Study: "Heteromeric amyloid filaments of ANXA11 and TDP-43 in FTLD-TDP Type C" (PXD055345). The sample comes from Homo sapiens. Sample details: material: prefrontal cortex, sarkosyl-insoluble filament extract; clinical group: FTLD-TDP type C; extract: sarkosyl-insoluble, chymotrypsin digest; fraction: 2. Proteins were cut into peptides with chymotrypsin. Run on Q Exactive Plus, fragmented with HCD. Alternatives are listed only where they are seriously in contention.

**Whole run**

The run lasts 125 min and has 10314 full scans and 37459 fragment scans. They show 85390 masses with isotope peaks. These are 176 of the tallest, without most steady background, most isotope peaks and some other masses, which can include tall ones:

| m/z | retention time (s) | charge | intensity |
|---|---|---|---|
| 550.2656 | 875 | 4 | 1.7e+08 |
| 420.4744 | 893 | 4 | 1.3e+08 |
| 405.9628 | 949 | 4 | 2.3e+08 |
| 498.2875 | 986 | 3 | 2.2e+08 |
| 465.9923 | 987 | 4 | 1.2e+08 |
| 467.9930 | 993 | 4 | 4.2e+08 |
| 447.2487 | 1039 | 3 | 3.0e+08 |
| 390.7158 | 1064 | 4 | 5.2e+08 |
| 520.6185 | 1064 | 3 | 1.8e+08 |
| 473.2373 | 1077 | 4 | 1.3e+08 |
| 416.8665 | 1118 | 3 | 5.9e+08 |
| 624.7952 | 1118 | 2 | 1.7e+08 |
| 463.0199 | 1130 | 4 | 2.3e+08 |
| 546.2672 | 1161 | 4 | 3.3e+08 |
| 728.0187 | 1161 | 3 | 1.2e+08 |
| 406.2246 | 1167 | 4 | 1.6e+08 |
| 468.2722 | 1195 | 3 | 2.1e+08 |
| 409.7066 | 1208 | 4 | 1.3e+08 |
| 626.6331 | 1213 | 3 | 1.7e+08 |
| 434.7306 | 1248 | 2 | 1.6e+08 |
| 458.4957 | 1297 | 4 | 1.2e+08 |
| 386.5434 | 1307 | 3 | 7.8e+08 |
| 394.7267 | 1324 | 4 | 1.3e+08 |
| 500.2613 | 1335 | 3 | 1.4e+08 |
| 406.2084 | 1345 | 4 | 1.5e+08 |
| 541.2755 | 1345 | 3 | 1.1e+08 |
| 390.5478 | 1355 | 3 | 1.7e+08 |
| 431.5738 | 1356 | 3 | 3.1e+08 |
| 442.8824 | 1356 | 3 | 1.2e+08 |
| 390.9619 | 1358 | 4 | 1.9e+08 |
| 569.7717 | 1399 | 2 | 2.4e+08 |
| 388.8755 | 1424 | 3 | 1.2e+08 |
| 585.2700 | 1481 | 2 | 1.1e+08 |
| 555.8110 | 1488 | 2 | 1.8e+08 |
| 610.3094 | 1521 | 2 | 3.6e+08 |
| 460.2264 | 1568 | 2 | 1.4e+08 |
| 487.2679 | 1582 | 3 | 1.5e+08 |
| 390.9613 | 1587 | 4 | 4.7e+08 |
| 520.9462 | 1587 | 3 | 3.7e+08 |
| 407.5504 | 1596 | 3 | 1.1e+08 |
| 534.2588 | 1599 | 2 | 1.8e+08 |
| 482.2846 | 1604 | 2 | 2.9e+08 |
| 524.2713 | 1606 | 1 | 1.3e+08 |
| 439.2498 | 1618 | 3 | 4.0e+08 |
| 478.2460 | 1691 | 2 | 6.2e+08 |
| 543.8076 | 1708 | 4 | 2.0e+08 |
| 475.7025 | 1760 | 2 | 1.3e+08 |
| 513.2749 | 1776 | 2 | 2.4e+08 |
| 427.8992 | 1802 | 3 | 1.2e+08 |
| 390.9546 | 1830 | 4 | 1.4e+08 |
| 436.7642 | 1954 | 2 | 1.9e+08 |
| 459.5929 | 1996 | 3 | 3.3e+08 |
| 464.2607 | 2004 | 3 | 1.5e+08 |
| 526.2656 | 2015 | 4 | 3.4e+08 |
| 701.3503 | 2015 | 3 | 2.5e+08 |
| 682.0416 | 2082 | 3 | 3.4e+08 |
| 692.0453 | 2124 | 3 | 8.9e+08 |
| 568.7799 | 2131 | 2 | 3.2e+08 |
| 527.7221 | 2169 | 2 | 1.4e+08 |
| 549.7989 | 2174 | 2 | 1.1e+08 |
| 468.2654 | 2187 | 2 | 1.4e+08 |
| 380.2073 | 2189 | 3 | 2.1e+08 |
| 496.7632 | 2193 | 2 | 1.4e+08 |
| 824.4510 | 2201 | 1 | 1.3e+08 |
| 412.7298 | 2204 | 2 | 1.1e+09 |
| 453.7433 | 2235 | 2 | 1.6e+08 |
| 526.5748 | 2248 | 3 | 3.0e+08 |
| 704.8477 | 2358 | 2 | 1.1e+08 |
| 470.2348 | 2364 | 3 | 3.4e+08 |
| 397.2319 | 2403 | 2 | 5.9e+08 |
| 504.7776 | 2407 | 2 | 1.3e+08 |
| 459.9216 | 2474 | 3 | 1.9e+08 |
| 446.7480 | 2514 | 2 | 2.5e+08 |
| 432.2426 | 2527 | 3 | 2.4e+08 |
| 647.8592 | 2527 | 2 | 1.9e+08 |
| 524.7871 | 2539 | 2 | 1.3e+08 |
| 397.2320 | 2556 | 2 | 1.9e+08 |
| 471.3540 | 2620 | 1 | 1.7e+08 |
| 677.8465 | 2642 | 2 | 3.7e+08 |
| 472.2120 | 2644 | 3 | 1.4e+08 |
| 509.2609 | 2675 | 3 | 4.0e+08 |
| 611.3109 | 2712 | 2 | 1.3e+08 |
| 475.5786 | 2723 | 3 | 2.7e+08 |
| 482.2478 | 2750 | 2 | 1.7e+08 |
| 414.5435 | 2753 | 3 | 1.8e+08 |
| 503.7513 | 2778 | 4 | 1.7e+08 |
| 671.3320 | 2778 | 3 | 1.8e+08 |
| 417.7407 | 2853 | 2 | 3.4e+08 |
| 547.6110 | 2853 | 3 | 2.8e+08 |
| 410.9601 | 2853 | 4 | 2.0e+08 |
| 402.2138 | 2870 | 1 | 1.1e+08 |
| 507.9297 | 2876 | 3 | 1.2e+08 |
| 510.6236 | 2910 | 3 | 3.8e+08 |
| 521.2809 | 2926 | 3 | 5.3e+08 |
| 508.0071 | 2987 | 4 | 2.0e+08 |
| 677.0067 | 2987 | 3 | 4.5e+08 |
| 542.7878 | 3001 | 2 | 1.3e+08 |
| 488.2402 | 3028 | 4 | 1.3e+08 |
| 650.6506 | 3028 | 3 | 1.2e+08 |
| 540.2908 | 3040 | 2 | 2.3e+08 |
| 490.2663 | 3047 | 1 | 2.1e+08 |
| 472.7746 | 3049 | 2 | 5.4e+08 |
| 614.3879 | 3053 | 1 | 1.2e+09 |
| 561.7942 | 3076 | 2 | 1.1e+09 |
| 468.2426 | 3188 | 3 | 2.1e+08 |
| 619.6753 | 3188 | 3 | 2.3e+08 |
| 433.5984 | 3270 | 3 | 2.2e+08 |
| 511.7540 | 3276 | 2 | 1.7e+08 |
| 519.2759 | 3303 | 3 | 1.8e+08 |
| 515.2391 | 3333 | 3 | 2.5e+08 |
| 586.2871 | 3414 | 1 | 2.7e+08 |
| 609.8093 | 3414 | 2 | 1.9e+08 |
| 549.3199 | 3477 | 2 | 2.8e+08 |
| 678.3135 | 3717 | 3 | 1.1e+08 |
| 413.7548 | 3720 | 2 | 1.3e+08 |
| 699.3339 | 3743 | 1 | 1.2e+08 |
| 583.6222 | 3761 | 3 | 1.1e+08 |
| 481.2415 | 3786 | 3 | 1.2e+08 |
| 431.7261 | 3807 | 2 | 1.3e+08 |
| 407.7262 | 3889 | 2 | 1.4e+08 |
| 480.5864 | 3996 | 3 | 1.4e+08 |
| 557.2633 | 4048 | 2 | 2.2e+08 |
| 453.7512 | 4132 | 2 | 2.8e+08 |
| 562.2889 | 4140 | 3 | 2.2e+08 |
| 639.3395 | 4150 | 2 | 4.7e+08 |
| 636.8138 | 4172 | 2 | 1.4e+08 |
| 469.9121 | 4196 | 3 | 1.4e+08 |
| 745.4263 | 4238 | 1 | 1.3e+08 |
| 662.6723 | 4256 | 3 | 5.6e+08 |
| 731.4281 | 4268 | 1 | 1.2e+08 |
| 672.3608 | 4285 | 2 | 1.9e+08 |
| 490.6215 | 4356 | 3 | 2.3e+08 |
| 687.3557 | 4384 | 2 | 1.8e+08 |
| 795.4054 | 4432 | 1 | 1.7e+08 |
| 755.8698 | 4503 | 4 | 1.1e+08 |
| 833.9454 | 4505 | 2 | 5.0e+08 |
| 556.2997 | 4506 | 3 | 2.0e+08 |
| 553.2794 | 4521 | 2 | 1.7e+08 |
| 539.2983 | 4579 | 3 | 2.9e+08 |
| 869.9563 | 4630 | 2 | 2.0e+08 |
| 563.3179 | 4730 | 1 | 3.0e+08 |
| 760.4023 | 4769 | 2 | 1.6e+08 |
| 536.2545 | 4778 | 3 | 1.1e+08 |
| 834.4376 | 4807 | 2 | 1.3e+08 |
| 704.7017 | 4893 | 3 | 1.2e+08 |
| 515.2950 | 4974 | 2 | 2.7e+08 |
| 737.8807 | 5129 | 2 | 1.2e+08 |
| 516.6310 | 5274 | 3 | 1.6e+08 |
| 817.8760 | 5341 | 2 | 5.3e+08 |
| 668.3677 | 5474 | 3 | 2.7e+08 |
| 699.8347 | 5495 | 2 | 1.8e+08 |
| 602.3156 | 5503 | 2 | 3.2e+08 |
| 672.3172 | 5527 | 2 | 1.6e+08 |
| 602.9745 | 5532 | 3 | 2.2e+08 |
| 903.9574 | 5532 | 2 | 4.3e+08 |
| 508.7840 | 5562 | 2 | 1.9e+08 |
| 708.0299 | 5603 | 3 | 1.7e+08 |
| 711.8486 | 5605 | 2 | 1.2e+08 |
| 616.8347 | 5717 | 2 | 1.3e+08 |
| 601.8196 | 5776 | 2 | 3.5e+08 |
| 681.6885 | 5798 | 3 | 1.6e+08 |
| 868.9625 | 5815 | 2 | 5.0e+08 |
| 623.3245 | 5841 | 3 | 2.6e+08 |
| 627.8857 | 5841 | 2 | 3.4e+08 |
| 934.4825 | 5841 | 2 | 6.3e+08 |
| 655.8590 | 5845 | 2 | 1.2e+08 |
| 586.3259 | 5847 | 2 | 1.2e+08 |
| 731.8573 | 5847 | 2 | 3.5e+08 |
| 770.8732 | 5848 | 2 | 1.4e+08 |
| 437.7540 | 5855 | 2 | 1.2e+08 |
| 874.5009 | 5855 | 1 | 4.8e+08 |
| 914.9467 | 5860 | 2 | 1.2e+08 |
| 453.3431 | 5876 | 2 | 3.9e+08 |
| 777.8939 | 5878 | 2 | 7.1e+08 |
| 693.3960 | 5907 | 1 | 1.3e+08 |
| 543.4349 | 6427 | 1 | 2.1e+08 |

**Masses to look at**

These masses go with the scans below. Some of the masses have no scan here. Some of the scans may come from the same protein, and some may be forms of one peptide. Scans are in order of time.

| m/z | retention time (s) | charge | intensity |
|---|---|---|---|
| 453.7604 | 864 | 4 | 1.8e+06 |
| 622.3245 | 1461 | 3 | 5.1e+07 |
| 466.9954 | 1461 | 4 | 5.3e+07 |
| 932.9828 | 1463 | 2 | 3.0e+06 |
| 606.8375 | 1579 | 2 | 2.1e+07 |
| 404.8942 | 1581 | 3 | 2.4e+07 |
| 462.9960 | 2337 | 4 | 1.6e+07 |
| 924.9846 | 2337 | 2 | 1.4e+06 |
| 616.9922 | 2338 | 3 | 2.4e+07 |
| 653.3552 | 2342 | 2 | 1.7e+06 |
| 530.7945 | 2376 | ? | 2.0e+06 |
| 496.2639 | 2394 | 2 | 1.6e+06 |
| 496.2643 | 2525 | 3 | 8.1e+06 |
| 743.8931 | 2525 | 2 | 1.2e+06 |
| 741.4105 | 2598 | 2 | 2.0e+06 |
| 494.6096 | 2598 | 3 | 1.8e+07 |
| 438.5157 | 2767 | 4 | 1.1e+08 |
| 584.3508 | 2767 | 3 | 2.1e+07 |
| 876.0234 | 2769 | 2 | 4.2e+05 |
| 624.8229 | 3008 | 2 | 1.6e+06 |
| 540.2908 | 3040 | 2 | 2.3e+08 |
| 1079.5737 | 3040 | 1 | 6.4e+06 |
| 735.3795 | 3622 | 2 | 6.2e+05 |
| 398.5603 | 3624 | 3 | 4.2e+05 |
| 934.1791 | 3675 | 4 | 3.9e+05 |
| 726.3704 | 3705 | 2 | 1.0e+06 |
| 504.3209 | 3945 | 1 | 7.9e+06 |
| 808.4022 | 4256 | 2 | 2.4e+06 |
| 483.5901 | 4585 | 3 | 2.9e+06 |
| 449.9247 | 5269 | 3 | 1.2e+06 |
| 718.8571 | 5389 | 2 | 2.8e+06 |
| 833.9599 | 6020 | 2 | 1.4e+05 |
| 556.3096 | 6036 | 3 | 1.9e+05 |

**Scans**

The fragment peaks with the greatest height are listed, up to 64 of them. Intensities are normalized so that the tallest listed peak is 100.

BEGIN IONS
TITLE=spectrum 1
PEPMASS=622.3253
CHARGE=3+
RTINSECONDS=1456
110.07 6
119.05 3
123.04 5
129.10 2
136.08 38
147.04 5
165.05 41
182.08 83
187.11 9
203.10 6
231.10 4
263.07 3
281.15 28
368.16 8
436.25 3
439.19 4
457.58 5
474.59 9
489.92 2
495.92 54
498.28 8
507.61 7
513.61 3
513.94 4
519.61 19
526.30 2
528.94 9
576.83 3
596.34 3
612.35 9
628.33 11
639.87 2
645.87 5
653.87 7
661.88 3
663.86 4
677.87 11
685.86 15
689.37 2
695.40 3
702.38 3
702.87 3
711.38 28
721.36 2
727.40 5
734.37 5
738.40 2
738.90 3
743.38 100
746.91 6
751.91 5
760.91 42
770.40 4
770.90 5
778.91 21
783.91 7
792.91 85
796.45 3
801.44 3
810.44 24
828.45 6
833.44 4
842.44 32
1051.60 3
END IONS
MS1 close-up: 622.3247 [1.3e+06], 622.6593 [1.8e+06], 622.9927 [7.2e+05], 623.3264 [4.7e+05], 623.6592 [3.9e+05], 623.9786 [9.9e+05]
Fragment ions:
m/z 182.08: y1
m/z 281.15: y2
m/z 231.10: b2
m/z 368.16: b3
m/z 439.19: b4
m/z 1051.60: b9
m/z 526.30: b9^2
m/z 576.83: b10^2
m/z 612.35: b11^2
m/z 685.86: b12^2
m/z 743.38: b13^2
m/z 792.91: b14^2
m/z 842.44: b15^2
m/z 734.37: b13-H2O^2
m/z 783.91: b14-H2O^2
m/z 833.44: b15-H2O^2
m/z 203.10: a2
m/z 263.07: internal-M(ox)D
m/z 110.07: Imm-H
m/z 136.08: Imm-Y
Top hit: TEHAKRKTVTAM(ox)DVVY
Conf.: 0.99
From: Histone H4 (H4C1, P62805)

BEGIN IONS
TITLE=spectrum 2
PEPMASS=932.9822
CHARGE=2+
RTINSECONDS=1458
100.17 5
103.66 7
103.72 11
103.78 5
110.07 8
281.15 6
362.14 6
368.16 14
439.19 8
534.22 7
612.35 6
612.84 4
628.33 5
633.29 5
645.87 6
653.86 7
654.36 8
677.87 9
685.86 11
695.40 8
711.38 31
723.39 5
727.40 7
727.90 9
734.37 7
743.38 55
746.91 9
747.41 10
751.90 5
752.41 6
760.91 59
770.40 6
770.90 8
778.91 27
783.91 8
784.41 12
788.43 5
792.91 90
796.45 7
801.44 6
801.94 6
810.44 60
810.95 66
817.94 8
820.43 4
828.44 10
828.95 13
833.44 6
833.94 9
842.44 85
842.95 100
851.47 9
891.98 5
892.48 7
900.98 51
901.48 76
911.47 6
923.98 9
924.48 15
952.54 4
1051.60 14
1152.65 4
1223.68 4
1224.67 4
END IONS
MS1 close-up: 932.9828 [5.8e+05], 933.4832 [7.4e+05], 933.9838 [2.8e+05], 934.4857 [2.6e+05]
Same neutral mass as scan 1, at another charge and at about the same time. The peaks in common include scan 1's b4, b9, b11^2, b12^2, b13^2, b14^2, b15^2 and y2.
Fragment ions:
m/z 281.15: y2
m/z 817.94: y14^2
m/z 368.16: b3
m/z 439.19: b4
m/z 723.39: b6
m/z 952.54: b8
m/z 1051.60: b9
m/z 1152.65: b10
m/z 1223.68: b11
m/z 612.35: b11^2
m/z 685.86: b12^2
m/z 743.38: b13^2
m/z 792.91: b14^2
m/z 842.44: b15^2
m/z 734.37: b13-H2O^2
m/z 783.91: b14-H2O^2
m/z 833.44: b15-H2O^2
m/z 833.94: b15-NH3^2
m/z 695.40: a6
m/z 900.98: p-CH4SO^2
m/z 923.98: p-H2O^2
m/z 924.48: p-NH3^2
m/z 362.14: internal-M(ox)DV
m/z 110.07: Imm-H
m/z 784.41: b14-H2O^2+i
m/z 842.95: b15^2+i
m/z 901.48: p-CH4SO^2+i
Top hit: TEHAKRKTVTAM(ox)DVVY
Conf.: 0.99
From: Histone H4 (H4C1, P62805)

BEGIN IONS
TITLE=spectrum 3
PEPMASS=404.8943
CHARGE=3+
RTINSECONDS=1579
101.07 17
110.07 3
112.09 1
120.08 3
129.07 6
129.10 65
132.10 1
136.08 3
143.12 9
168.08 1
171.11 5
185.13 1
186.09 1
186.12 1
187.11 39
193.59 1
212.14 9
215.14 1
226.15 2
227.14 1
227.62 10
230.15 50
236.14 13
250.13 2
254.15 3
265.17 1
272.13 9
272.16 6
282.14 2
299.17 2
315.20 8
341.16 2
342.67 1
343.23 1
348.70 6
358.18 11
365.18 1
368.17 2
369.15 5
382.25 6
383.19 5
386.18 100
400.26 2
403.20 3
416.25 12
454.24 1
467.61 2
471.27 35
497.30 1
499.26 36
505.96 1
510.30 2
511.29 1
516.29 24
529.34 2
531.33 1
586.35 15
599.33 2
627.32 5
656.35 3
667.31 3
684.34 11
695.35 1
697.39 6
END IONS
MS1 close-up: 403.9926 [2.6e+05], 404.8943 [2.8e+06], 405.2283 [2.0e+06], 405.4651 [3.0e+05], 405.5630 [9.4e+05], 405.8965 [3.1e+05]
Fragment ions:
m/z 187.11: y2
m/z 315.20: y3
m/z 416.25: y4
m/z 529.34: y5
m/z 265.17: y5^2
m/z 586.35: y6
m/z 272.13: b2
m/z 386.18: b3
m/z 193.59: b3^2
m/z 499.26: b4
m/z 250.13: b4^2
m/z 627.32: b5
m/z 684.34: b6
m/z 342.67: b6^2
m/z 697.39: y7-NH3
m/z 348.70: y7-H2O^2
m/z 368.17: b3-H2O
m/z 369.15: b3-NH3
m/z 667.31: b6-NH3
m/z 358.18: a3
m/z 471.27: a4
m/z 599.33: a5
m/z 656.35: a6
m/z 143.12: internal-GI-CO
m/z 171.11: internal-GI
m/z 186.09: internal-QG
m/z 212.14: internal-TK-H2O
m/z 215.14: internal-IT
m/z 226.15: internal-KP
m/z 230.15: internal-TK
m/z 254.15: internal-GIT-H2O
m/z 272.16: internal-GIT
m/z 299.17: internal-IQG
m/z 343.23: internal-ITK
m/z 101.07: Imm-Q
m/z 112.09: Imm-R-NH3
Top hit: RDNIQGITKPA
Conf.: 0.99
From: Histone H4 (H4C1, P62805)

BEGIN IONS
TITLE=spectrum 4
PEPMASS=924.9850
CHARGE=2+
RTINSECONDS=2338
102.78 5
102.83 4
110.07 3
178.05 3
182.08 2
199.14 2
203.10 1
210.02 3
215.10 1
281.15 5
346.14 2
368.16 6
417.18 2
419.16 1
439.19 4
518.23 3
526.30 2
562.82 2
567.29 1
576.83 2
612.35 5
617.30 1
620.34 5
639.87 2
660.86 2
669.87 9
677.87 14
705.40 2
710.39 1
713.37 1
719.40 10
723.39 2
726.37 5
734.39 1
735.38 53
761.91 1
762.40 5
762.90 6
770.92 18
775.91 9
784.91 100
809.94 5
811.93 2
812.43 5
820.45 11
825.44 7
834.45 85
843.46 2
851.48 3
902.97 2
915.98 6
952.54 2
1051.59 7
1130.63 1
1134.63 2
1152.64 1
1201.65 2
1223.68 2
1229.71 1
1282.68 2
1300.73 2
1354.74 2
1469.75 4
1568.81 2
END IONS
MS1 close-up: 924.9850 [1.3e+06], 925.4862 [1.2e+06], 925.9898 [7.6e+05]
Compared with scan 2, this peptide measures about 15.99 Da lighter. Recurring here: that scan's b4, b6, b8, b9, b10, b11, b11^2 and y2. Shifted by that mass, divided by the ion's charge: that scan's b12^2 to 677.87, b13^2 to 735.38, b14^2 to 784.91, b15^2 to 834.45, y14^2 to 809.94.
Fragment ions:
m/z 182.08: y1
m/z 281.15: y2
m/z 1282.68: y11
m/z 809.94: y14^2
m/z 368.16: b3
m/z 439.19: b4
m/z 567.29: b5
m/z 723.39: b6
m/z 851.48: b7
m/z 952.54: b8
m/z 1051.59: b9
m/z 526.30: b9^2
m/z 1152.64: b10
m/z 576.83: b10^2
m/z 1223.68: b11
m/z 612.35: b11^2
m/z 677.87: b12^2
m/z 1469.75: b13
m/z 735.38: b13^2
m/z 1568.81: b14
m/z 784.91: b14^2
m/z 834.45: b15^2
m/z 1134.63: b10-H2O
m/z 726.37: b13-H2O^2
m/z 775.91: b14-H2O^2
m/z 825.44: b15-H2O^2
m/z 203.10: a2
m/z 915.98: p-H2O^2
m/z 199.14: internal-VV
m/z 215.10: internal-DV
m/z 346.14: internal-MDV
m/z 419.16: internal-TAMD
m/z 110.07: Imm-H
Top hit: TEHAKRKTVTAMDVVY
Conf.: 0.99
From: Histone H4 (H4C1, P62805)

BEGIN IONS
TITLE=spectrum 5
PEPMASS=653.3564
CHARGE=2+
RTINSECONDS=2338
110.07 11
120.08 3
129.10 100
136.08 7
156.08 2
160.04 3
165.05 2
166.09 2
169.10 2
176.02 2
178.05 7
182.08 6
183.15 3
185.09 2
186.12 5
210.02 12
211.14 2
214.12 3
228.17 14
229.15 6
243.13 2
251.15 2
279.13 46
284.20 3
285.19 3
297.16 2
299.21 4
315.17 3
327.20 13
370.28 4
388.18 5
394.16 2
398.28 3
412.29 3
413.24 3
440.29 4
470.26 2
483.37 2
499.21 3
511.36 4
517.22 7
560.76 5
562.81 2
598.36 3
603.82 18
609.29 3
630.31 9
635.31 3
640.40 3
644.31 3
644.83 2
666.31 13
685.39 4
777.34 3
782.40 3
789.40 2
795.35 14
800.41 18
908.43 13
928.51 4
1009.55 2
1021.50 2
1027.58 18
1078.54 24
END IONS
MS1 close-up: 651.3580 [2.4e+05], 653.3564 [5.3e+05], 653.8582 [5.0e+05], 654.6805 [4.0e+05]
Fragment ions:
m/z 182.08: y1
m/z 279.13: y2
m/z 394.16: y3
m/z 609.29: y5
m/z 666.31: y6
m/z 795.35: y7
m/z 908.43: y8
m/z 1078.54: y10
m/z 603.82: y11^2
m/z 228.17: b2
m/z 285.19: b3
m/z 398.28: b4
m/z 511.36: b5
m/z 640.40: b6
m/z 1027.58: b10
m/z 562.81: b11^2
m/z 777.34: y7-H2O
m/z 211.14: b2-NH3
m/z 370.28: a4
m/z 483.37: a5
m/z 186.12: internal-KG
m/z 243.13: internal-IE
m/z 284.20: internal-GLI
m/z 297.16: internal-EGK-H2O
m/z 299.21: internal-KGL
m/z 315.17: internal-EGK
m/z 388.18: internal-GKSD
m/z 412.29: internal-KGLI
m/z 413.24: internal-GLIE
m/z 136.08: Imm-Y
Top hit: VKGLIEGKSDPY
Conf.: 0.99
From: Extended synaptotagmin-1 (ESYT1, Q9BSJ8)

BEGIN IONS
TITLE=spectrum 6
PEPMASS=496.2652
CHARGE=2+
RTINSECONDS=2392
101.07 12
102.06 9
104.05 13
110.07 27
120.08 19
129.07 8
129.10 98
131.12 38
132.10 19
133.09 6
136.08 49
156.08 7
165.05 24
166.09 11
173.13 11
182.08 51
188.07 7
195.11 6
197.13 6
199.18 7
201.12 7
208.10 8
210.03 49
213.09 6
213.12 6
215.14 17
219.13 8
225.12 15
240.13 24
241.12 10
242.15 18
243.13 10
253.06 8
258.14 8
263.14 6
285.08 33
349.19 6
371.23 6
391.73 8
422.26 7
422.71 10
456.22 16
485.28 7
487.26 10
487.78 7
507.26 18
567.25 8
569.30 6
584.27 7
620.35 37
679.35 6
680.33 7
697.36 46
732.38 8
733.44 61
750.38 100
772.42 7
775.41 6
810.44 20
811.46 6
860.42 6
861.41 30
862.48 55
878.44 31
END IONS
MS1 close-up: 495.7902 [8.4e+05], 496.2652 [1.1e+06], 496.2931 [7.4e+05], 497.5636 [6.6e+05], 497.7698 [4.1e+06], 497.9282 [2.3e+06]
Fragment ions:
m/z 182.08: y1
m/z 750.38: y6
m/z 878.44: y7
m/z 242.15: b2
m/z 485.28: b4
m/z 697.36: b6
m/z 349.19: b6^2
m/z 810.44: b7
m/z 860.42: y7-H2O
m/z 861.41: y7-NH3
m/z 225.12: b2-NH3
m/z 679.35: b6-H2O
m/z 680.33: b6-NH3
m/z 487.26: p-H2O^2
m/z 456.22: internal-SRPD
m/z 101.07: Imm-Q
m/z 136.08: Imm-Y
Top hit: LQSRPDLY
Conf.: 0.95
From: MTRF1L release factor glutamine methyltransferase (HEMK1, Q9Y5R4)

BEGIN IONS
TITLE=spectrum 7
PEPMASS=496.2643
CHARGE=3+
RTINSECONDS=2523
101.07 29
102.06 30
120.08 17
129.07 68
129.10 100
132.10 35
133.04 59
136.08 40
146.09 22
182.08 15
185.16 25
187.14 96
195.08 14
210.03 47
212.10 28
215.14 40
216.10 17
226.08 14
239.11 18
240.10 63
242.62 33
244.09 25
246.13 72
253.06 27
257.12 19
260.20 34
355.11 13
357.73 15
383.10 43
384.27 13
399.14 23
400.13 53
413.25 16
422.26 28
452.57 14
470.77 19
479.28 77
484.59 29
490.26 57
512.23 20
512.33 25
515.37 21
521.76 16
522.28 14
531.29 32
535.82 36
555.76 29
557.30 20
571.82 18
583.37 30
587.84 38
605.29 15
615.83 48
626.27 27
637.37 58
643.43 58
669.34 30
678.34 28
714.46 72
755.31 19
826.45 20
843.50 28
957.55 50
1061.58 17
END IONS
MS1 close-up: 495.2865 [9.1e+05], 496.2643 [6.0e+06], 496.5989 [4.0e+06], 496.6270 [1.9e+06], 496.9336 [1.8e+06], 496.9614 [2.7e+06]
Fragment ions:
m/z 132.10: y1
m/z 260.20: y2
m/z 515.37: y4
m/z 643.43: y5
m/z 714.46: y6
m/z 357.73: y6^2
m/z 843.50: y7
m/z 422.26: y7^2
m/z 957.55: y8
m/z 479.28: y8^2
m/z 535.82: y9^2
m/z 615.83: y10^2
m/z 257.12: b2
m/z 678.34: b11^2
m/z 413.25: y7-H2O^2
m/z 470.77: y8-NH3^2
m/z 239.11: b2-H2O
m/z 240.10: b2-NH3
m/z 399.14: b3-H2O
m/z 400.13: b3-NH3
m/z 512.23: b4-H2O
m/z 626.27: b5-H2O
m/z 755.31: b6-H2O
m/z 555.76: b9-H2O^2
m/z 605.29: b10-H2O^2
m/z 669.34: b11-H2O^2
m/z 101.07: a1
m/z 490.26: p-H2O^3
m/z 216.10: internal-NE-CO
m/z 226.08: internal-NE-H2O
m/z 244.09: internal-NE
m/z 384.27: internal-RVK
m/z 512.33: internal-QRVK
m/z 102.06: Imm-E
m/z 133.04: Imm-C(cam)
Top hit: QQC(cam)INEAQRVKL
Conf.: 0.99
From: Coatomer subunit epsilon (COPE, O14579)

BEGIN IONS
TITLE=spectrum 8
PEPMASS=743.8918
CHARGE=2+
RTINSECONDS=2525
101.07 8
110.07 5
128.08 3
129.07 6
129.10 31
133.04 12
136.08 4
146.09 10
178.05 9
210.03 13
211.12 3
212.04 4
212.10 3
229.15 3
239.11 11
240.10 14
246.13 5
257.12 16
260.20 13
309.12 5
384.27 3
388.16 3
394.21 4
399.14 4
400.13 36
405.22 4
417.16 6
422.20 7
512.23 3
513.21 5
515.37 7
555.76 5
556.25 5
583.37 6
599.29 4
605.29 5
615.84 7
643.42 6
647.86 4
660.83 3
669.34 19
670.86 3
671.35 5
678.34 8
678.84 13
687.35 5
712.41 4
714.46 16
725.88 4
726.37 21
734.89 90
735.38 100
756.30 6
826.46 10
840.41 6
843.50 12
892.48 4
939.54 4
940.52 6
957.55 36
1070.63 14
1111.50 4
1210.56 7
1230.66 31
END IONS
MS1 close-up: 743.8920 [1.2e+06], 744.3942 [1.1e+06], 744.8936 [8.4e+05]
The same neutral mass as scan 7, in a different charge state and at about the same time. The peaks in common include that scan's b11^2, y2, y4, y5, y6, y7, y8 and y10^2.
Fragment ions:
m/z 260.20: y2
m/z 515.37: y4
m/z 643.42: y5
m/z 714.46: y6
m/z 843.50: y7
m/z 957.55: y8
m/z 1070.63: y9
m/z 1230.66: y10
m/z 615.84: y10^2
m/z 257.12: b2
m/z 417.16: b3
m/z 678.34: b11^2
m/z 939.54: y8-H2O
m/z 940.52: y8-NH3
m/z 670.86: y11-H2O^2
m/z 671.35: y11-NH3^2
m/z 239.11: b2-H2O
m/z 240.10: b2-NH3
m/z 399.14: b3-H2O
m/z 400.13: b3-NH3
m/z 512.23: b4-H2O
m/z 513.21: b4-NH3
m/z 756.30: b6-NH3
m/z 1111.50: b9-NH3
m/z 555.76: b9-H2O^2
m/z 556.25: b9-NH3^2
m/z 1210.56: b10-NH3
m/z 605.29: b10-H2O^2
m/z 669.34: b11-H2O^2
m/z 101.07: a1
m/z 734.89: p-H2O^2
m/z 735.38: p-NH3^2
m/z 384.27: internal-RVK
m/z 388.16: internal-C(cam)IN
m/z 133.04: Imm-C(cam)
Top hit: QQC(cam)INEAQRVKL
Conf.: 0.99
From: Coatomer subunit epsilon (COPE, O14579)

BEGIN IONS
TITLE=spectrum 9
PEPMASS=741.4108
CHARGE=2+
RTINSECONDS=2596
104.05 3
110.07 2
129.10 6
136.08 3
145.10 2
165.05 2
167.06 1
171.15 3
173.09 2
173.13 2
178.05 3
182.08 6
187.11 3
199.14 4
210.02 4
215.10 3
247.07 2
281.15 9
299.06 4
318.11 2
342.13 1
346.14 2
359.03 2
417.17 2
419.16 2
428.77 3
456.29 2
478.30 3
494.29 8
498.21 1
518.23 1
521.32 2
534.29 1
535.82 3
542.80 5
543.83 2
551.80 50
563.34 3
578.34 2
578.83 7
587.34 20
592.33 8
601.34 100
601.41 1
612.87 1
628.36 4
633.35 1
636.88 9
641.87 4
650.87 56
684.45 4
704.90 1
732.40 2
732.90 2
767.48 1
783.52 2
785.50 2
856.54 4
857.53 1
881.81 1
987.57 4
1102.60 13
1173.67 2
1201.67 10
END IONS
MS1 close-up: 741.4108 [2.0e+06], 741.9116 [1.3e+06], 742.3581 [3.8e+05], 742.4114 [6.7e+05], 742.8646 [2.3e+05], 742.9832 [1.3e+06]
Compared with scan 4, the neutral mass is about 367.15 Da lighter. Shared peaks include that scan's y1 and y2. Moved by the same mass, divided by the ion's charge: that scan's b9 to 684.45 (b6 here), b10 to 785.50 (b7 here), b11 to 856.54 (b8 here), b11^2 to 428.77 (b8^2 here), b12^2 to 494.29 (b9^2 here).
Fragment ions:
m/z 182.08: y1
m/z 281.15: y2
m/z 684.45: b6
m/z 785.50: b7
m/z 856.54: b8
m/z 428.77: b8^2
m/z 987.57: b9
m/z 494.29: b9^2
m/z 1102.60: b10
m/z 551.80: b10^2
m/z 1201.67: b11
m/z 601.34: b11^2
m/z 650.87: b12^2
m/z 767.48: b7-H2O
m/z 542.80: b10-H2O^2
m/z 592.33: b11-H2O^2
m/z 641.87: b12-H2O^2
m/z 1173.67: a11
m/z 732.40: p-H2O^2
m/z 732.90: p-NH3^2
m/z 145.10: internal-TA-CO
m/z 171.15: internal-VV-CO
m/z 173.09: internal-TA
m/z 187.11: internal-DV-CO
m/z 199.14: internal-VV
m/z 215.10: internal-DV
m/z 247.07: internal-MD
m/z 318.11: internal-AMD
m/z 346.14: internal-MDV
m/z 419.16: internal-TAMD
m/z 104.05: Imm-M
m/z 136.08: Imm-Y
Top hit: AKRKTVTAMDVVY
Conf.: 0.99
From: Histone H4 (H4C1, P62805)

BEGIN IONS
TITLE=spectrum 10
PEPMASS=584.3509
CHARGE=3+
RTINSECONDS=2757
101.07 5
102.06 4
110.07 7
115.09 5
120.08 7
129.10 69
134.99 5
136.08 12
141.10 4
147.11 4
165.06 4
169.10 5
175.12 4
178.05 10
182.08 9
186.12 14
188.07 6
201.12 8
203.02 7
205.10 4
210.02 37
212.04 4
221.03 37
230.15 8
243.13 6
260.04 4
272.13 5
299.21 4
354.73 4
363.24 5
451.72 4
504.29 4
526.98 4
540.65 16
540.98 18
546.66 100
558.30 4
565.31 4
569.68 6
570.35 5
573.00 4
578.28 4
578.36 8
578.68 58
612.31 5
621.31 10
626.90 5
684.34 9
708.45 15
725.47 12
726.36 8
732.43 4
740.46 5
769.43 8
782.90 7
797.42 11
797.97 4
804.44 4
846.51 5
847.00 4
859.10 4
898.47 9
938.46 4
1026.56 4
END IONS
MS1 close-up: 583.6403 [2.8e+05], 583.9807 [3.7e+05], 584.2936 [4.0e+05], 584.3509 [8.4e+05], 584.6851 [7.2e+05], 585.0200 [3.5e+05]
Relative to scan 3, the neutral mass is about 538.37 Da heavier. The peaks in common include that scan's b2 and b6. Moved by the same mass: scan 3's y2 to 725.47 (y6 here).
Fragment ions:
m/z 725.47: y6
m/z 363.24: y6^2
m/z 626.90: y11^2
m/z 740.46: y13^2
m/z 797.97: y14^2
m/z 272.13: b2
m/z 684.34: b6
m/z 797.42: b7
m/z 898.47: b8
m/z 1026.56: b9
m/z 732.43: b13^2
m/z 708.45: y6-NH3
m/z 354.73: y6-NH3^2
m/z 769.43: a7
m/z 578.36: p-H2O^3
m/z 578.68: p-NH3^3
m/z 101.07: Imm-Q
Top hit: RDNIQGITKPAIRRL
Conf.: 0.99
From: Histone H4 (H4C1, P62805)

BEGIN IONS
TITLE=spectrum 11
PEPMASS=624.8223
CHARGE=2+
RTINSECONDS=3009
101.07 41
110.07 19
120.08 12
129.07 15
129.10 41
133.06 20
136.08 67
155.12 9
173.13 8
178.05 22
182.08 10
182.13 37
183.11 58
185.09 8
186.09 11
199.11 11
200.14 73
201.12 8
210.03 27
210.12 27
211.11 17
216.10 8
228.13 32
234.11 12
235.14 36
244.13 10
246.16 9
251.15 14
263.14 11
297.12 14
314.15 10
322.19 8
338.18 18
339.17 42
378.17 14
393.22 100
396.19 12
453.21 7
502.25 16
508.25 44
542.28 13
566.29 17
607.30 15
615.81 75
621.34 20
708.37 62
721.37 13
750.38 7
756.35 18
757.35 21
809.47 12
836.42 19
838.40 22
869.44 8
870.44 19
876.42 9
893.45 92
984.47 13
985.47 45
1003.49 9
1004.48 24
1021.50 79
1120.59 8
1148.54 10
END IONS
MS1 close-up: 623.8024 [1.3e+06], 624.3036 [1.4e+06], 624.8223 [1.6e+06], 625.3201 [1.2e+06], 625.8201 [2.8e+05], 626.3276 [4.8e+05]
Fragment ions:
m/z 322.19: y2
m/z 393.22: y3
m/z 508.25: y4
m/z 621.34: y5
m/z 708.37: y6
m/z 836.42: y7
m/z 893.45: y8
m/z 1021.50: y9
m/z 228.13: b2
m/z 542.28: b10^2
m/z 876.42: y8-NH3
m/z 1003.49: y9-H2O
m/z 1004.48: y9-NH3
m/z 502.25: y9-H2O^2
m/z 210.12: b2-H2O
m/z 211.11: b2-NH3
m/z 338.18: b3-H2O
m/z 339.17: b3-NH3
m/z 396.19: b4-NH3
m/z 838.40: b8-H2O
m/z 101.07: a1
m/z 200.14: a2
m/z 615.81: p-H2O^2
m/z 173.13: internal-SI-CO
m/z 183.11: internal-SI-H2O
m/z 186.09: internal-QG
m/z 201.12: internal-SI
m/z 216.10: internal-QS
m/z 314.15: internal-QGQ
m/z 120.08: Imm-F
Top hit: QVQGQSIDARF
Conf.: 0.99
From: Brain mitochondrial carrier protein 1 (SLC25A14, O95258)
Apparently also in the isolation window: VYDITSRETY, 2+, precursor 623.80. Ions: y1 182.08, b2 263.14, b3 378.17, y6 756.35, y7 869.44, y8 984.47

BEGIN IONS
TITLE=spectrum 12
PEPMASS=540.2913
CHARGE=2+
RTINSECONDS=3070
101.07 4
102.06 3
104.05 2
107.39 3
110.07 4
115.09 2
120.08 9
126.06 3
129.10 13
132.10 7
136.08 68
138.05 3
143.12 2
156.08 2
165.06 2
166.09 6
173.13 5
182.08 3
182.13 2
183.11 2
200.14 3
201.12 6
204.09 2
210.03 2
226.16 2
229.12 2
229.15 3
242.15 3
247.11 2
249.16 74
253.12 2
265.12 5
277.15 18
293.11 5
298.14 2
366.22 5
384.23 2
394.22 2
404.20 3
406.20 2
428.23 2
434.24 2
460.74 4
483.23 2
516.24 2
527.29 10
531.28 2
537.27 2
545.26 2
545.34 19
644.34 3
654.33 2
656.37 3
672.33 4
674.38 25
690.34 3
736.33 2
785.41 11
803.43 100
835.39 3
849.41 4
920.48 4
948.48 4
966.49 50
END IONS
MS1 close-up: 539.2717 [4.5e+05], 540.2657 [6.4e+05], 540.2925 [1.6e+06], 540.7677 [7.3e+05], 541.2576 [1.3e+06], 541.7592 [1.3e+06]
Fragment ions:
m/z 132.10: y1
m/z 545.34: y5
m/z 674.38: y6
m/z 803.43: y7
m/z 966.49: y8
m/z 277.15: b2
m/z 406.20: b3
m/z 849.41: b7
m/z 948.48: b8
m/z 656.37: y6-H2O
m/z 785.41: y7-H2O
m/z 249.16: a2
m/z 920.48: a8
m/z 265.12: internal-YE-CO
m/z 293.11: internal-YE
m/z 516.24: internal-EETR
m/z 102.06: Imm-E
m/z 136.08: Imm-Y
Top hit: IYEETRGVL
Conf.: 0.99
From: Histone H4 (H4C1, P62805)

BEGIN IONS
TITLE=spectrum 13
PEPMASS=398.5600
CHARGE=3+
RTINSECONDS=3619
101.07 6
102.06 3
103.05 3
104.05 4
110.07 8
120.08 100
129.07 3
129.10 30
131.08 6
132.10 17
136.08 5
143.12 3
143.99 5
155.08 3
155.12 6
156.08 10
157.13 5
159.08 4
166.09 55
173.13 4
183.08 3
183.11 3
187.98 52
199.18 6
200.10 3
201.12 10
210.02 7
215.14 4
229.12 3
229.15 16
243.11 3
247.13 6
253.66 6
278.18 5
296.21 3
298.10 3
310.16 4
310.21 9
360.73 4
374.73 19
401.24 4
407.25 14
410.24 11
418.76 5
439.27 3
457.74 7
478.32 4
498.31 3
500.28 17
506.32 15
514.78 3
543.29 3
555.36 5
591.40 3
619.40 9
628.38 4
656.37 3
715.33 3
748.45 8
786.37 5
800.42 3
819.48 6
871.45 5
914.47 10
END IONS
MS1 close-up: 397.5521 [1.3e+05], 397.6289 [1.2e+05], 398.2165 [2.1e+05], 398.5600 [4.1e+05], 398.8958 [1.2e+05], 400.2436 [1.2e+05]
Fragment ions:
m/z 132.10: y1
m/z 247.13: y2
m/z 407.25: b3
m/z 506.32: b4
m/z 253.66: b4^2
m/z 619.40: b5
m/z 310.21: b5^2
m/z 748.45: b6
m/z 374.73: b6^2
m/z 819.48: b7
m/z 410.24: b7^2
m/z 229.12: y2-H2O
m/z 401.24: b7-H2O^2
m/z 101.07: Imm-Q
m/z 102.06: Imm-E
m/z 110.07: Imm-H
Top hit: RIHVLEAQDL
Conf.: 0.99
From: Extended synaptotagmin-1 (ESYT1, Q9BSJ8)

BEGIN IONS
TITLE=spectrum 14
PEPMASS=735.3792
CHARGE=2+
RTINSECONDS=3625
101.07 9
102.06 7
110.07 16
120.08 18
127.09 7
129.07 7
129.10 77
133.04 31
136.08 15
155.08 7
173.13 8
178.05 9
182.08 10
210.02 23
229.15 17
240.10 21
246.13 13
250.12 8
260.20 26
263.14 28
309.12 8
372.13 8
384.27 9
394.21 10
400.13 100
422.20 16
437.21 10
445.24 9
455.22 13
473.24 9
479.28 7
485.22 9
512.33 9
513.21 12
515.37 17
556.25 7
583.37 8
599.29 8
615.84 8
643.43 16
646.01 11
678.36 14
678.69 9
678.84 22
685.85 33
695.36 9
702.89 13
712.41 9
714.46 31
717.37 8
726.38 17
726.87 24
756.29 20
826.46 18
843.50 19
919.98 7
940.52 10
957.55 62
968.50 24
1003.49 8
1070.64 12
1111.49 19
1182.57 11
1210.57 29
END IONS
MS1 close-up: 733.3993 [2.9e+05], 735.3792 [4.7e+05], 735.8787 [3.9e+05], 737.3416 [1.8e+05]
Relative to scan 8, the neutral mass is about 17.03 Da lighter. Shared peaks include that scan's y2, y4, y5, y6, y7, y8, y9 and y10^2. Shifted by that mass: that scan's b2 to 240.10, b3 to 400.13.
Fragment ions:
m/z 260.20: y2
m/z 515.37: y4
m/z 643.43: y5
m/z 714.46: y6
m/z 843.50: y7
m/z 957.55: y8
m/z 479.28: y8^2
m/z 1070.64: y9
m/z 615.84: y10^2
m/z 240.10: b2
m/z 400.13: b3
m/z 513.21: b4
m/z 756.29: b6
m/z 1111.49: b9
m/z 556.25: b9^2
m/z 1210.57: b10
m/z 940.52: y8-NH3
m/z 372.13: a3
m/z 485.22: a4
m/z 1182.57: a10
m/z 726.38: p-H2O^2
m/z 726.87: p-NH3^2
m/z 384.27: internal-RVK
m/z 512.33: internal-QRVK
m/z 101.07: Imm-Q
m/z 102.06: Imm-E
m/z 133.04: Imm-C(cam)
Top hit: (pyro)-QQC(cam)INEAQRVKL
Conf.: 0.99
From: Coatomer subunit epsilon (COPE, O14579)

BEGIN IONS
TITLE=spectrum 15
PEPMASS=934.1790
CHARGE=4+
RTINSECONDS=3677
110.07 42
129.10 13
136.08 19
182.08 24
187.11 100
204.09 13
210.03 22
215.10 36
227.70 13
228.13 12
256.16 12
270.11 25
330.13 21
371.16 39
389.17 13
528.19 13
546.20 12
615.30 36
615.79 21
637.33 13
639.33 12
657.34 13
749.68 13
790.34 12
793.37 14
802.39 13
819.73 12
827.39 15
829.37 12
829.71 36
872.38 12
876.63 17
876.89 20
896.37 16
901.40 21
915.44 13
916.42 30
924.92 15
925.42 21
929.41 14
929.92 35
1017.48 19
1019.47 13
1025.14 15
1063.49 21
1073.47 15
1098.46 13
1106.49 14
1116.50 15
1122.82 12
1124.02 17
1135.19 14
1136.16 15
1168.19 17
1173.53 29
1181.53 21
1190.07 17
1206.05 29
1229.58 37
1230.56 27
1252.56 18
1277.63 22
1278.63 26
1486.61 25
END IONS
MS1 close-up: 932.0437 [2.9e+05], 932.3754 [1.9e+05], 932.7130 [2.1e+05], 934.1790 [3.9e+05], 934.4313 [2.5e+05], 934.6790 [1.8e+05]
Fragment ions:
m/z 802.39: y7
m/z 1017.48: y9
m/z 1229.58: y11
m/z 615.30: y11^2
m/z 1124.02: y20^2
m/z 749.68: y20^3
m/z 1181.53: y21^2
m/z 1025.14: y28^3
m/z 1135.19: y31^3
m/z 1173.53: y32^3
m/z 215.10: b2
m/z 330.13: b3
m/z 546.20: b5
m/z 1098.46: b10
m/z 1486.61: b14
m/z 1252.56: b23^2
m/z 1168.19: b32^3
m/z 637.33: y6-H2O
m/z 528.19: b5-H2O
m/z 187.11: a2
m/z 929.41: p-H2O^4
m/z 110.07: Imm-H
Top hit: DVDSENPQRGSSVDAPPRPC(cam)HTTPDSQFGTEHVL with an M+1 precursor
Conf.: 0.90
From: Extended synaptotagmin-1 (ESYT1, Q9BSJ8)

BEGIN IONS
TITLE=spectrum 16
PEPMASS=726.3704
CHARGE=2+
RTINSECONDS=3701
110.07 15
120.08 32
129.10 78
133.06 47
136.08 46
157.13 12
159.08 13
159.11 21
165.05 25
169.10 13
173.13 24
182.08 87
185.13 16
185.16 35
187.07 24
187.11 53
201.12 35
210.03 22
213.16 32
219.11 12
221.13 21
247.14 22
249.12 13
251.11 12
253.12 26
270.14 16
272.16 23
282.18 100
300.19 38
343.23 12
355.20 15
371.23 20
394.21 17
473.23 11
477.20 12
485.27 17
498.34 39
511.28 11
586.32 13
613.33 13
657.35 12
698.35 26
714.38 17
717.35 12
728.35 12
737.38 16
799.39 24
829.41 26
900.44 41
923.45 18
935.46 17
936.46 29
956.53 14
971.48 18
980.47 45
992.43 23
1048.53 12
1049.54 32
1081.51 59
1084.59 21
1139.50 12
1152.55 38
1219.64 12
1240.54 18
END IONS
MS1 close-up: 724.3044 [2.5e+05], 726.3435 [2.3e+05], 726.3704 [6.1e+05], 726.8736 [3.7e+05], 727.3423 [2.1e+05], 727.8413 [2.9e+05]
Fragment ions:
m/z 182.08: y1
m/z 253.12: y2
m/z 737.38: y6
m/z 923.45: y8
m/z 980.47: y9
m/z 1081.51: y10
m/z 1152.55: y11
m/z 187.11: b2
m/z 300.19: b3
m/z 371.23: b4
m/z 586.32: b7
m/z 956.53: b10
m/z 1084.59: b11
m/z 169.10: b2-H2O
m/z 282.18: b3-H2O
m/z 159.11: a2
m/z 343.23: a4
m/z 272.16: internal-SLA
m/z 485.27: internal-KLQD
m/z 136.08: Imm-Y
Top hit: VSLATGGEKLQDAY
Conf.: 0.99
From: Coatomer subunit epsilon (COPE, O14579)

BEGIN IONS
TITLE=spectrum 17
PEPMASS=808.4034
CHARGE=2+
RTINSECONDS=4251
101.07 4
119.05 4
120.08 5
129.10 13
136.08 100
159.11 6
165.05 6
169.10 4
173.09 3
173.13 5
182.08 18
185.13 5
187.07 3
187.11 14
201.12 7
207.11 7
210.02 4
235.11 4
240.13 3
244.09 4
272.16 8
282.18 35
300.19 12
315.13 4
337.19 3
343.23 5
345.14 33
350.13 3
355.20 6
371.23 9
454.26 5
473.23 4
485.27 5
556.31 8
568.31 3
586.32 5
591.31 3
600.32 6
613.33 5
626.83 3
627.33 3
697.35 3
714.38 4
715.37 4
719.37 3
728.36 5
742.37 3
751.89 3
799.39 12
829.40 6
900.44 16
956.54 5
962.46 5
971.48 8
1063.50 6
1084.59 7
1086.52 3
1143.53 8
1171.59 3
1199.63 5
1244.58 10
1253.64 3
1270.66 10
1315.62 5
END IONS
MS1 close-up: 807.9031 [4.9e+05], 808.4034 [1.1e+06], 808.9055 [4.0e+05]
Fragment ions:
m/z 182.08: y1
m/z 345.14: y2
m/z 900.44: y7
m/z 1086.52: y9
m/z 1143.53: y10
m/z 1244.58: y11
m/z 1315.62: y12
m/z 187.11: b2
m/z 300.19: b3
m/z 371.23: b4
m/z 586.32: b7
m/z 715.37: b8
m/z 956.54: b10
m/z 1084.59: b11
m/z 1199.63: b12
m/z 600.32: b12^2
m/z 1270.66: b13
m/z 169.10: b2-H2O
m/z 282.18: b3-H2O
m/z 454.26: b5-H2O
m/z 568.31: b7-H2O
m/z 697.35: b8-H2O
m/z 591.31: b12-H2O^2
m/z 1253.64: b13-NH3
m/z 626.83: b13-H2O^2
m/z 159.11: a2
m/z 343.23: a4
m/z 799.39: p-NH3^2
m/z 173.09: internal-AT
m/z 173.13: internal-SL-CO
m/z 185.13: internal-LA
m/z 187.07: internal-GE
m/z 201.12: internal-SL
m/z 207.11: internal-AY-CO
m/z 235.11: internal-AY
m/z 244.09: internal-QD
m/z 272.16: internal-SLA
m/z 315.13: internal-QDA
m/z 350.13: internal-DAY
m/z 485.27: internal-KLQD
m/z 101.07: Imm-Q
m/z 136.08: Imm-Y
m/z 627.33: b13-H2O^2+i
Top hit: VSLATGGEKLQDAYY with an M+1 precursor
Conf.: 0.99
From: Coatomer subunit epsilon (COPE, O14579)

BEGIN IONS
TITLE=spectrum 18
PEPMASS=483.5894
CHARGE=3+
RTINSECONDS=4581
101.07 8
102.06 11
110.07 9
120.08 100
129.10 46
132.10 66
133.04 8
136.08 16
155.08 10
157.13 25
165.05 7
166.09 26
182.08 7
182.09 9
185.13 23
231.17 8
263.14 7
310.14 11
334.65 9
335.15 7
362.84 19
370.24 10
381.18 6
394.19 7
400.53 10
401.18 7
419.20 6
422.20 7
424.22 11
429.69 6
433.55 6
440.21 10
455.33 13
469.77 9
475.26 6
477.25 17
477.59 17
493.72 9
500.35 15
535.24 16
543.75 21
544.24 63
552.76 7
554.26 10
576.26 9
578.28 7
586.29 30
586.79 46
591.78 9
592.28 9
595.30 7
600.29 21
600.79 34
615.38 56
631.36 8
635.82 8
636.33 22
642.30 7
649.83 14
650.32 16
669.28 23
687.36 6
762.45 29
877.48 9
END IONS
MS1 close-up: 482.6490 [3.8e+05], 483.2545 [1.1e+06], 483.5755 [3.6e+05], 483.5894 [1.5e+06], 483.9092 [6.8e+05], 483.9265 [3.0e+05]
Fragment ions:
m/z 132.10: y1
m/z 231.17: y2
m/z 500.35: y4
m/z 615.38: y5
m/z 762.45: y6
m/z 877.48: y7
m/z 552.76: b9^2
m/z 182.09: b2-H2O
m/z 440.21: b4-NH3
m/z 554.26: b5-NH3
m/z 669.28: b6-NH3
m/z 334.65: b6-H2O^2
m/z 335.15: b6-NH3^2
m/z 543.75: b9-H2O^2
m/z 544.24: b9-NH3^2
m/z 600.29: b10-H2O^2
m/z 600.79: b10-NH3^2
m/z 649.83: b11-H2O^2
m/z 650.32: b11-NH3^2
m/z 101.07: a1
m/z 477.25: p-H2O^3
m/z 419.20: internal-FDR
m/z 102.06: Imm-E
m/z 120.08: Imm-F
m/z 477.59: p-H2O^3+i
Top hit: QAKENDFDRLVL with an M+1 precursor
Conf.: 0.99
From: Coatomer subunit epsilon (COPE, O14579)

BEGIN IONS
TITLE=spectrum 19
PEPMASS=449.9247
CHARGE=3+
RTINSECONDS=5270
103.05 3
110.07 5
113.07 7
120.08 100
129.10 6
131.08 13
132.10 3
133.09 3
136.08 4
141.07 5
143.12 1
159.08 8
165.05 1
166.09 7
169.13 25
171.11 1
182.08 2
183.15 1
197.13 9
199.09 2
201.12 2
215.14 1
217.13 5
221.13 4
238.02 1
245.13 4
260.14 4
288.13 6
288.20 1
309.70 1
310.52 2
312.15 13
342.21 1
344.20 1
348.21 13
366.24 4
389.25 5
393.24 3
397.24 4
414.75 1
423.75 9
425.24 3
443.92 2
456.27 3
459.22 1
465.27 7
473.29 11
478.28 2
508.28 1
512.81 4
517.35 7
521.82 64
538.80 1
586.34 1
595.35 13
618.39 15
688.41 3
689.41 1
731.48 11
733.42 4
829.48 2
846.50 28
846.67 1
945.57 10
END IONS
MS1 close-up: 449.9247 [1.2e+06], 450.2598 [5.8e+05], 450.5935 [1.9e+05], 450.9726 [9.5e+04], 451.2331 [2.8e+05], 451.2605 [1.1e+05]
Fragment ions:
m/z 132.10: y1
m/z 288.20: y2
m/z 389.25: y3
m/z 517.35: y4
m/z 618.39: y5
m/z 309.70: y5^2
m/z 731.48: y6
m/z 366.24: y6^2
m/z 846.50: y7
m/z 423.75: y7^2
m/z 945.57: y8
m/z 473.29: y8^2
m/z 521.82: y9^2
m/z 348.21: y9^3
m/z 595.35: y10^2
m/z 159.08: b2
m/z 829.48: y7-NH3
m/z 414.75: y7-H2O^2
m/z 512.81: y9-H2O^2
m/z 586.34: y10-H2O^2
m/z 141.07: b2-H2O
m/z 288.13: b3-H2O
m/z 131.08: a2
m/z 443.92: p-H2O^3
m/z 169.13: internal-PV-CO
m/z 197.13: internal-PV
m/z 215.14: internal-LT
m/z 217.13: internal-FP-CO
m/z 245.13: internal-FP
m/z 312.15: internal-PVD
m/z 344.20: internal-FPV
m/z 425.24: internal-PVDL
m/z 459.22: internal-FPVD
m/z 120.08: Imm-F
Top hit: GTFPVDLTKTRL
Conf.: 0.99
From: Brain mitochondrial carrier protein 1 (SLC25A14, O95258)

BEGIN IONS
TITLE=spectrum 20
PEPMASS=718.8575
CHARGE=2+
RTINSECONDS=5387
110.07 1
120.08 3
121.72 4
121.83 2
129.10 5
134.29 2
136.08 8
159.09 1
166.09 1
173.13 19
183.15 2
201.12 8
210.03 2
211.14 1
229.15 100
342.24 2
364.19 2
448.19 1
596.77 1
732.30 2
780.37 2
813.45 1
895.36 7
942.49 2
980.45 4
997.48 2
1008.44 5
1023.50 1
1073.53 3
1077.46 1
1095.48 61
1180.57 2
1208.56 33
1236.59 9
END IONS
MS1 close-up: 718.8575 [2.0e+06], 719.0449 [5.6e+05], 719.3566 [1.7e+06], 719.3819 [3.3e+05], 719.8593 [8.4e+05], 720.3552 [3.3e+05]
Fragment ions:
m/z 229.15: y2
m/z 342.24: y3
m/z 813.45: y7
m/z 942.49: y8
m/z 1073.53: y9
m/z 1236.59: y10
m/z 201.12: b2
m/z 364.19: b3
m/z 780.37: b6
m/z 980.45: b8
m/z 1095.48: b9
m/z 1208.56: b10
m/z 211.14: y2-H2O
m/z 1077.46: b9-H2O
m/z 173.13: a2
m/z 1180.57: a10
m/z 136.08: Imm-Y
Top hit: SIYMERAEDLPL
Conf.: 0.99
From: Extended synaptotagmin-1 (ESYT1, Q9BSJ8)

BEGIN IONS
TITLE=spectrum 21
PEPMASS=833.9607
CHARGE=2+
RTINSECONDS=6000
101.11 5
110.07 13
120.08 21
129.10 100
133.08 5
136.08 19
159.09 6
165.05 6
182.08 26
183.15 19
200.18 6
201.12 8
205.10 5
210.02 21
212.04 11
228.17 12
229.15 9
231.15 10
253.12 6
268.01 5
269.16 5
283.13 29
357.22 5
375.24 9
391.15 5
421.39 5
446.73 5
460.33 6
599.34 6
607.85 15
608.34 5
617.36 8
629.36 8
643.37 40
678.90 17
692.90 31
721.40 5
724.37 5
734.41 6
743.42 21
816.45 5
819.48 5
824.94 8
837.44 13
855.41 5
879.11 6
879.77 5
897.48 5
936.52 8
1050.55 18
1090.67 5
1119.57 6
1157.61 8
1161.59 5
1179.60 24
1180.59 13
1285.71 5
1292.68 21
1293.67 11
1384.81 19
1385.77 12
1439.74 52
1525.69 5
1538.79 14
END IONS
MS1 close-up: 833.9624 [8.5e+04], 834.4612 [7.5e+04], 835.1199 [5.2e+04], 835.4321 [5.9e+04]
Fragment ions:
m/z 182.08: y1
m/z 283.13: y2
m/z 724.37: y6
m/z 837.44: y7
m/z 936.52: y8
m/z 1050.55: y9
m/z 1179.60: y10
m/z 1292.68: y11
m/z 1439.74: y12
m/z 228.17: b2
m/z 375.24: b3
m/z 617.36: b5
m/z 607.85: b10^2
m/z 1285.71: b11
m/z 643.37: b11^2
m/z 1384.81: b12
m/z 692.90: b12^2
m/z 743.42: b13^2
m/z 1161.59: y10-H2O
m/z 357.22: b3-H2O
m/z 599.34: b10-NH3^2
m/z 734.41: b13-H2O^2
m/z 101.11: a1
m/z 200.18: a2
m/z 201.12: internal-VT
m/z 120.08: Imm-F
m/z 136.08: Imm-Y
Top hit: KVFLENVIRDAVTY
Conf.: 0.99
From: Histone H4 (H4C1, P62805)

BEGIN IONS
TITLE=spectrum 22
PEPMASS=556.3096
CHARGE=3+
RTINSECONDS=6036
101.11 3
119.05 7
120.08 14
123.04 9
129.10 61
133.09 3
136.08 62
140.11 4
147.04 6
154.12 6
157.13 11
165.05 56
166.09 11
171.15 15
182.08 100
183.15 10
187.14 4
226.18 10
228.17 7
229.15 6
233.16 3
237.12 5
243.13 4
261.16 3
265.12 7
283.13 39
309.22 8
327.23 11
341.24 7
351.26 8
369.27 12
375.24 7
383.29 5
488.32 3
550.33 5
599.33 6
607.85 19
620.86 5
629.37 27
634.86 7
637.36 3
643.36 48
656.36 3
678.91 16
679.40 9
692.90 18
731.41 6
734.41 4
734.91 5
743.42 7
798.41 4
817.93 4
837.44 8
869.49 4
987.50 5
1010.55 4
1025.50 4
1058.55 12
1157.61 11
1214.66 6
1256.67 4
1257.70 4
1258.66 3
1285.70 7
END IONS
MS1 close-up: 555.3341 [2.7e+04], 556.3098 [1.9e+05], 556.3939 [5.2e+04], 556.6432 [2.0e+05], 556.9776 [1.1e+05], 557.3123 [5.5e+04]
The same neutral mass as scan 21, in a different charge state. Shared peaks include scan 21's b10^2, b11, b11^2, b12^2, b13^2, y1, y2 and y7.
Fragment ions:
m/z 182.08: y1
m/z 283.13: y2
m/z 837.44: y7
m/z 228.17: b2
m/z 375.24: b3
m/z 488.32: b4
m/z 731.41: b6
m/z 550.33: b9^2
m/z 607.85: b10^2
m/z 1285.70: b11
m/z 643.36: b11^2
m/z 692.90: b12^2
m/z 743.42: b13^2
m/z 265.12: y2-H2O
m/z 599.33: b10-NH3^2
m/z 634.86: b11-NH3^2
m/z 734.41: b13-H2O^2
m/z 734.91: b13-NH3^2
m/z 101.11: a1
m/z 233.16: internal-FL-CO
m/z 243.13: internal-LE
m/z 261.16: internal-FL
m/z 120.08: Imm-F
m/z 136.08: Imm-Y
Top hit: KVFLENVIRDAVTY
Conf.: 0.99
From: Histone H4 (H4C1, P62805)

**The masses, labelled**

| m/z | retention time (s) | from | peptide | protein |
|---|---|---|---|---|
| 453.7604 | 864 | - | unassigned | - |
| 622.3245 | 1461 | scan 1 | TEHAKRKTVTAM(ox)DVVY | H4C1 |
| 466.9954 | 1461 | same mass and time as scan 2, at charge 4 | TEHAKRKTVTAM(ox)DVVY | H4C1 |
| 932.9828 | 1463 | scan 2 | TEHAKRKTVTAM(ox)DVVY | H4C1 |
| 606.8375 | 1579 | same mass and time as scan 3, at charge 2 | RDNIQGITKPA | H4C1 |
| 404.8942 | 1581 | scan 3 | RDNIQGITKPA | H4C1 |
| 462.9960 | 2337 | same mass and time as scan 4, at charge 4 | TEHAKRKTVTAMDVVY | H4C1 |
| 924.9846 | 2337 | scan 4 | TEHAKRKTVTAMDVVY | H4C1 |
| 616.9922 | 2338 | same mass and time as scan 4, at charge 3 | TEHAKRKTVTAMDVVY | H4C1 |
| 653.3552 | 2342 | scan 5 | VKGLIEGKSDPY | ESYT1 |
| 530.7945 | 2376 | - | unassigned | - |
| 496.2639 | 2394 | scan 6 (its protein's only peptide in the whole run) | LQSRPDLY | HEMK1 (rests on one peptide) |
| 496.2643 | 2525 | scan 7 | QQC(cam)INEAQRVKL | COPE |
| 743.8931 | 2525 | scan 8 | QQC(cam)INEAQRVKL | COPE |
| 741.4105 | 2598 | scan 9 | AKRKTVTAMDVVY | H4C1 |
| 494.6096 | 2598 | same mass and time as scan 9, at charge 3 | AKRKTVTAMDVVY | H4C1 |
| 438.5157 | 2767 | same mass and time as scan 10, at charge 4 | RDNIQGITKPAIRRL | H4C1 |
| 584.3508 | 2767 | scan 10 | RDNIQGITKPAIRRL | H4C1 |
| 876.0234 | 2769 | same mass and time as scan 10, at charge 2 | RDNIQGITKPAIRRL | H4C1 |
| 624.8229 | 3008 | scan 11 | QVQGQSIDARF | SLC25A14 |
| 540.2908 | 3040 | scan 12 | IYEETRGVL | H4C1 |
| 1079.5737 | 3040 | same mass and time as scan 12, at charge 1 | IYEETRGVL | H4C1 |
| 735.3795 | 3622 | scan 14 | (pyro)-QQC(cam)INEAQRVKL | COPE |
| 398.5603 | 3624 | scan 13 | RIHVLEAQDL | ESYT1 |
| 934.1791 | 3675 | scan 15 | DVDSENPQRGSSVDAPPRPC(cam)HTTPDSQFGTEHVL with an M+1 precursor | ESYT1 |
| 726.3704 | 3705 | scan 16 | VSLATGGEKLQDAY | COPE |
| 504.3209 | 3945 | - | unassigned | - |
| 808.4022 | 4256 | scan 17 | VSLATGGEKLQDAYY with an M+1 precursor | COPE |
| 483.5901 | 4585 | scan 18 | QAKENDFDRLVL with an M+1 precursor | COPE |
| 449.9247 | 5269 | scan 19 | GTFPVDLTKTRL | SLC25A14 |
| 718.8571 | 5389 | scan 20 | SIYMERAEDLPL | ESYT1 |
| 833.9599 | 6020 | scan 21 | KVFLENVIRDAVTY | H4C1 |
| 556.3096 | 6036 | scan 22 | KVFLENVIRDAVTY | H4C1 |

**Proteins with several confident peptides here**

- Scans 1, 2, 3, 4, 9, 10, 12, 21 and 22: 6 peptides of Histone H4 (H4C1, P62805). These scans cover residues 24-38 and 51-89 of its 103 residues.
- Scans 5, 13, 15 and 20: 4 peptides of Extended synaptotagmin-1 (ESYT1, Q9BSJ8). These scans cover residues 348-359, 616-659 and 801-812 of its 1104 residues.
- Scans 7, 8, 14, 16, 17 and 18: 4 peptides of Coatomer subunit epsilon (COPE, O14579). These scans cover residues 32-43, 189-203 and 291-302 of its 308 residues.
- Scans 11 and 19: 2 peptides of Brain mitochondrial carrier protein 1 (SLC25A14, O95258). These scans cover residues 57-79 of its 325 residues.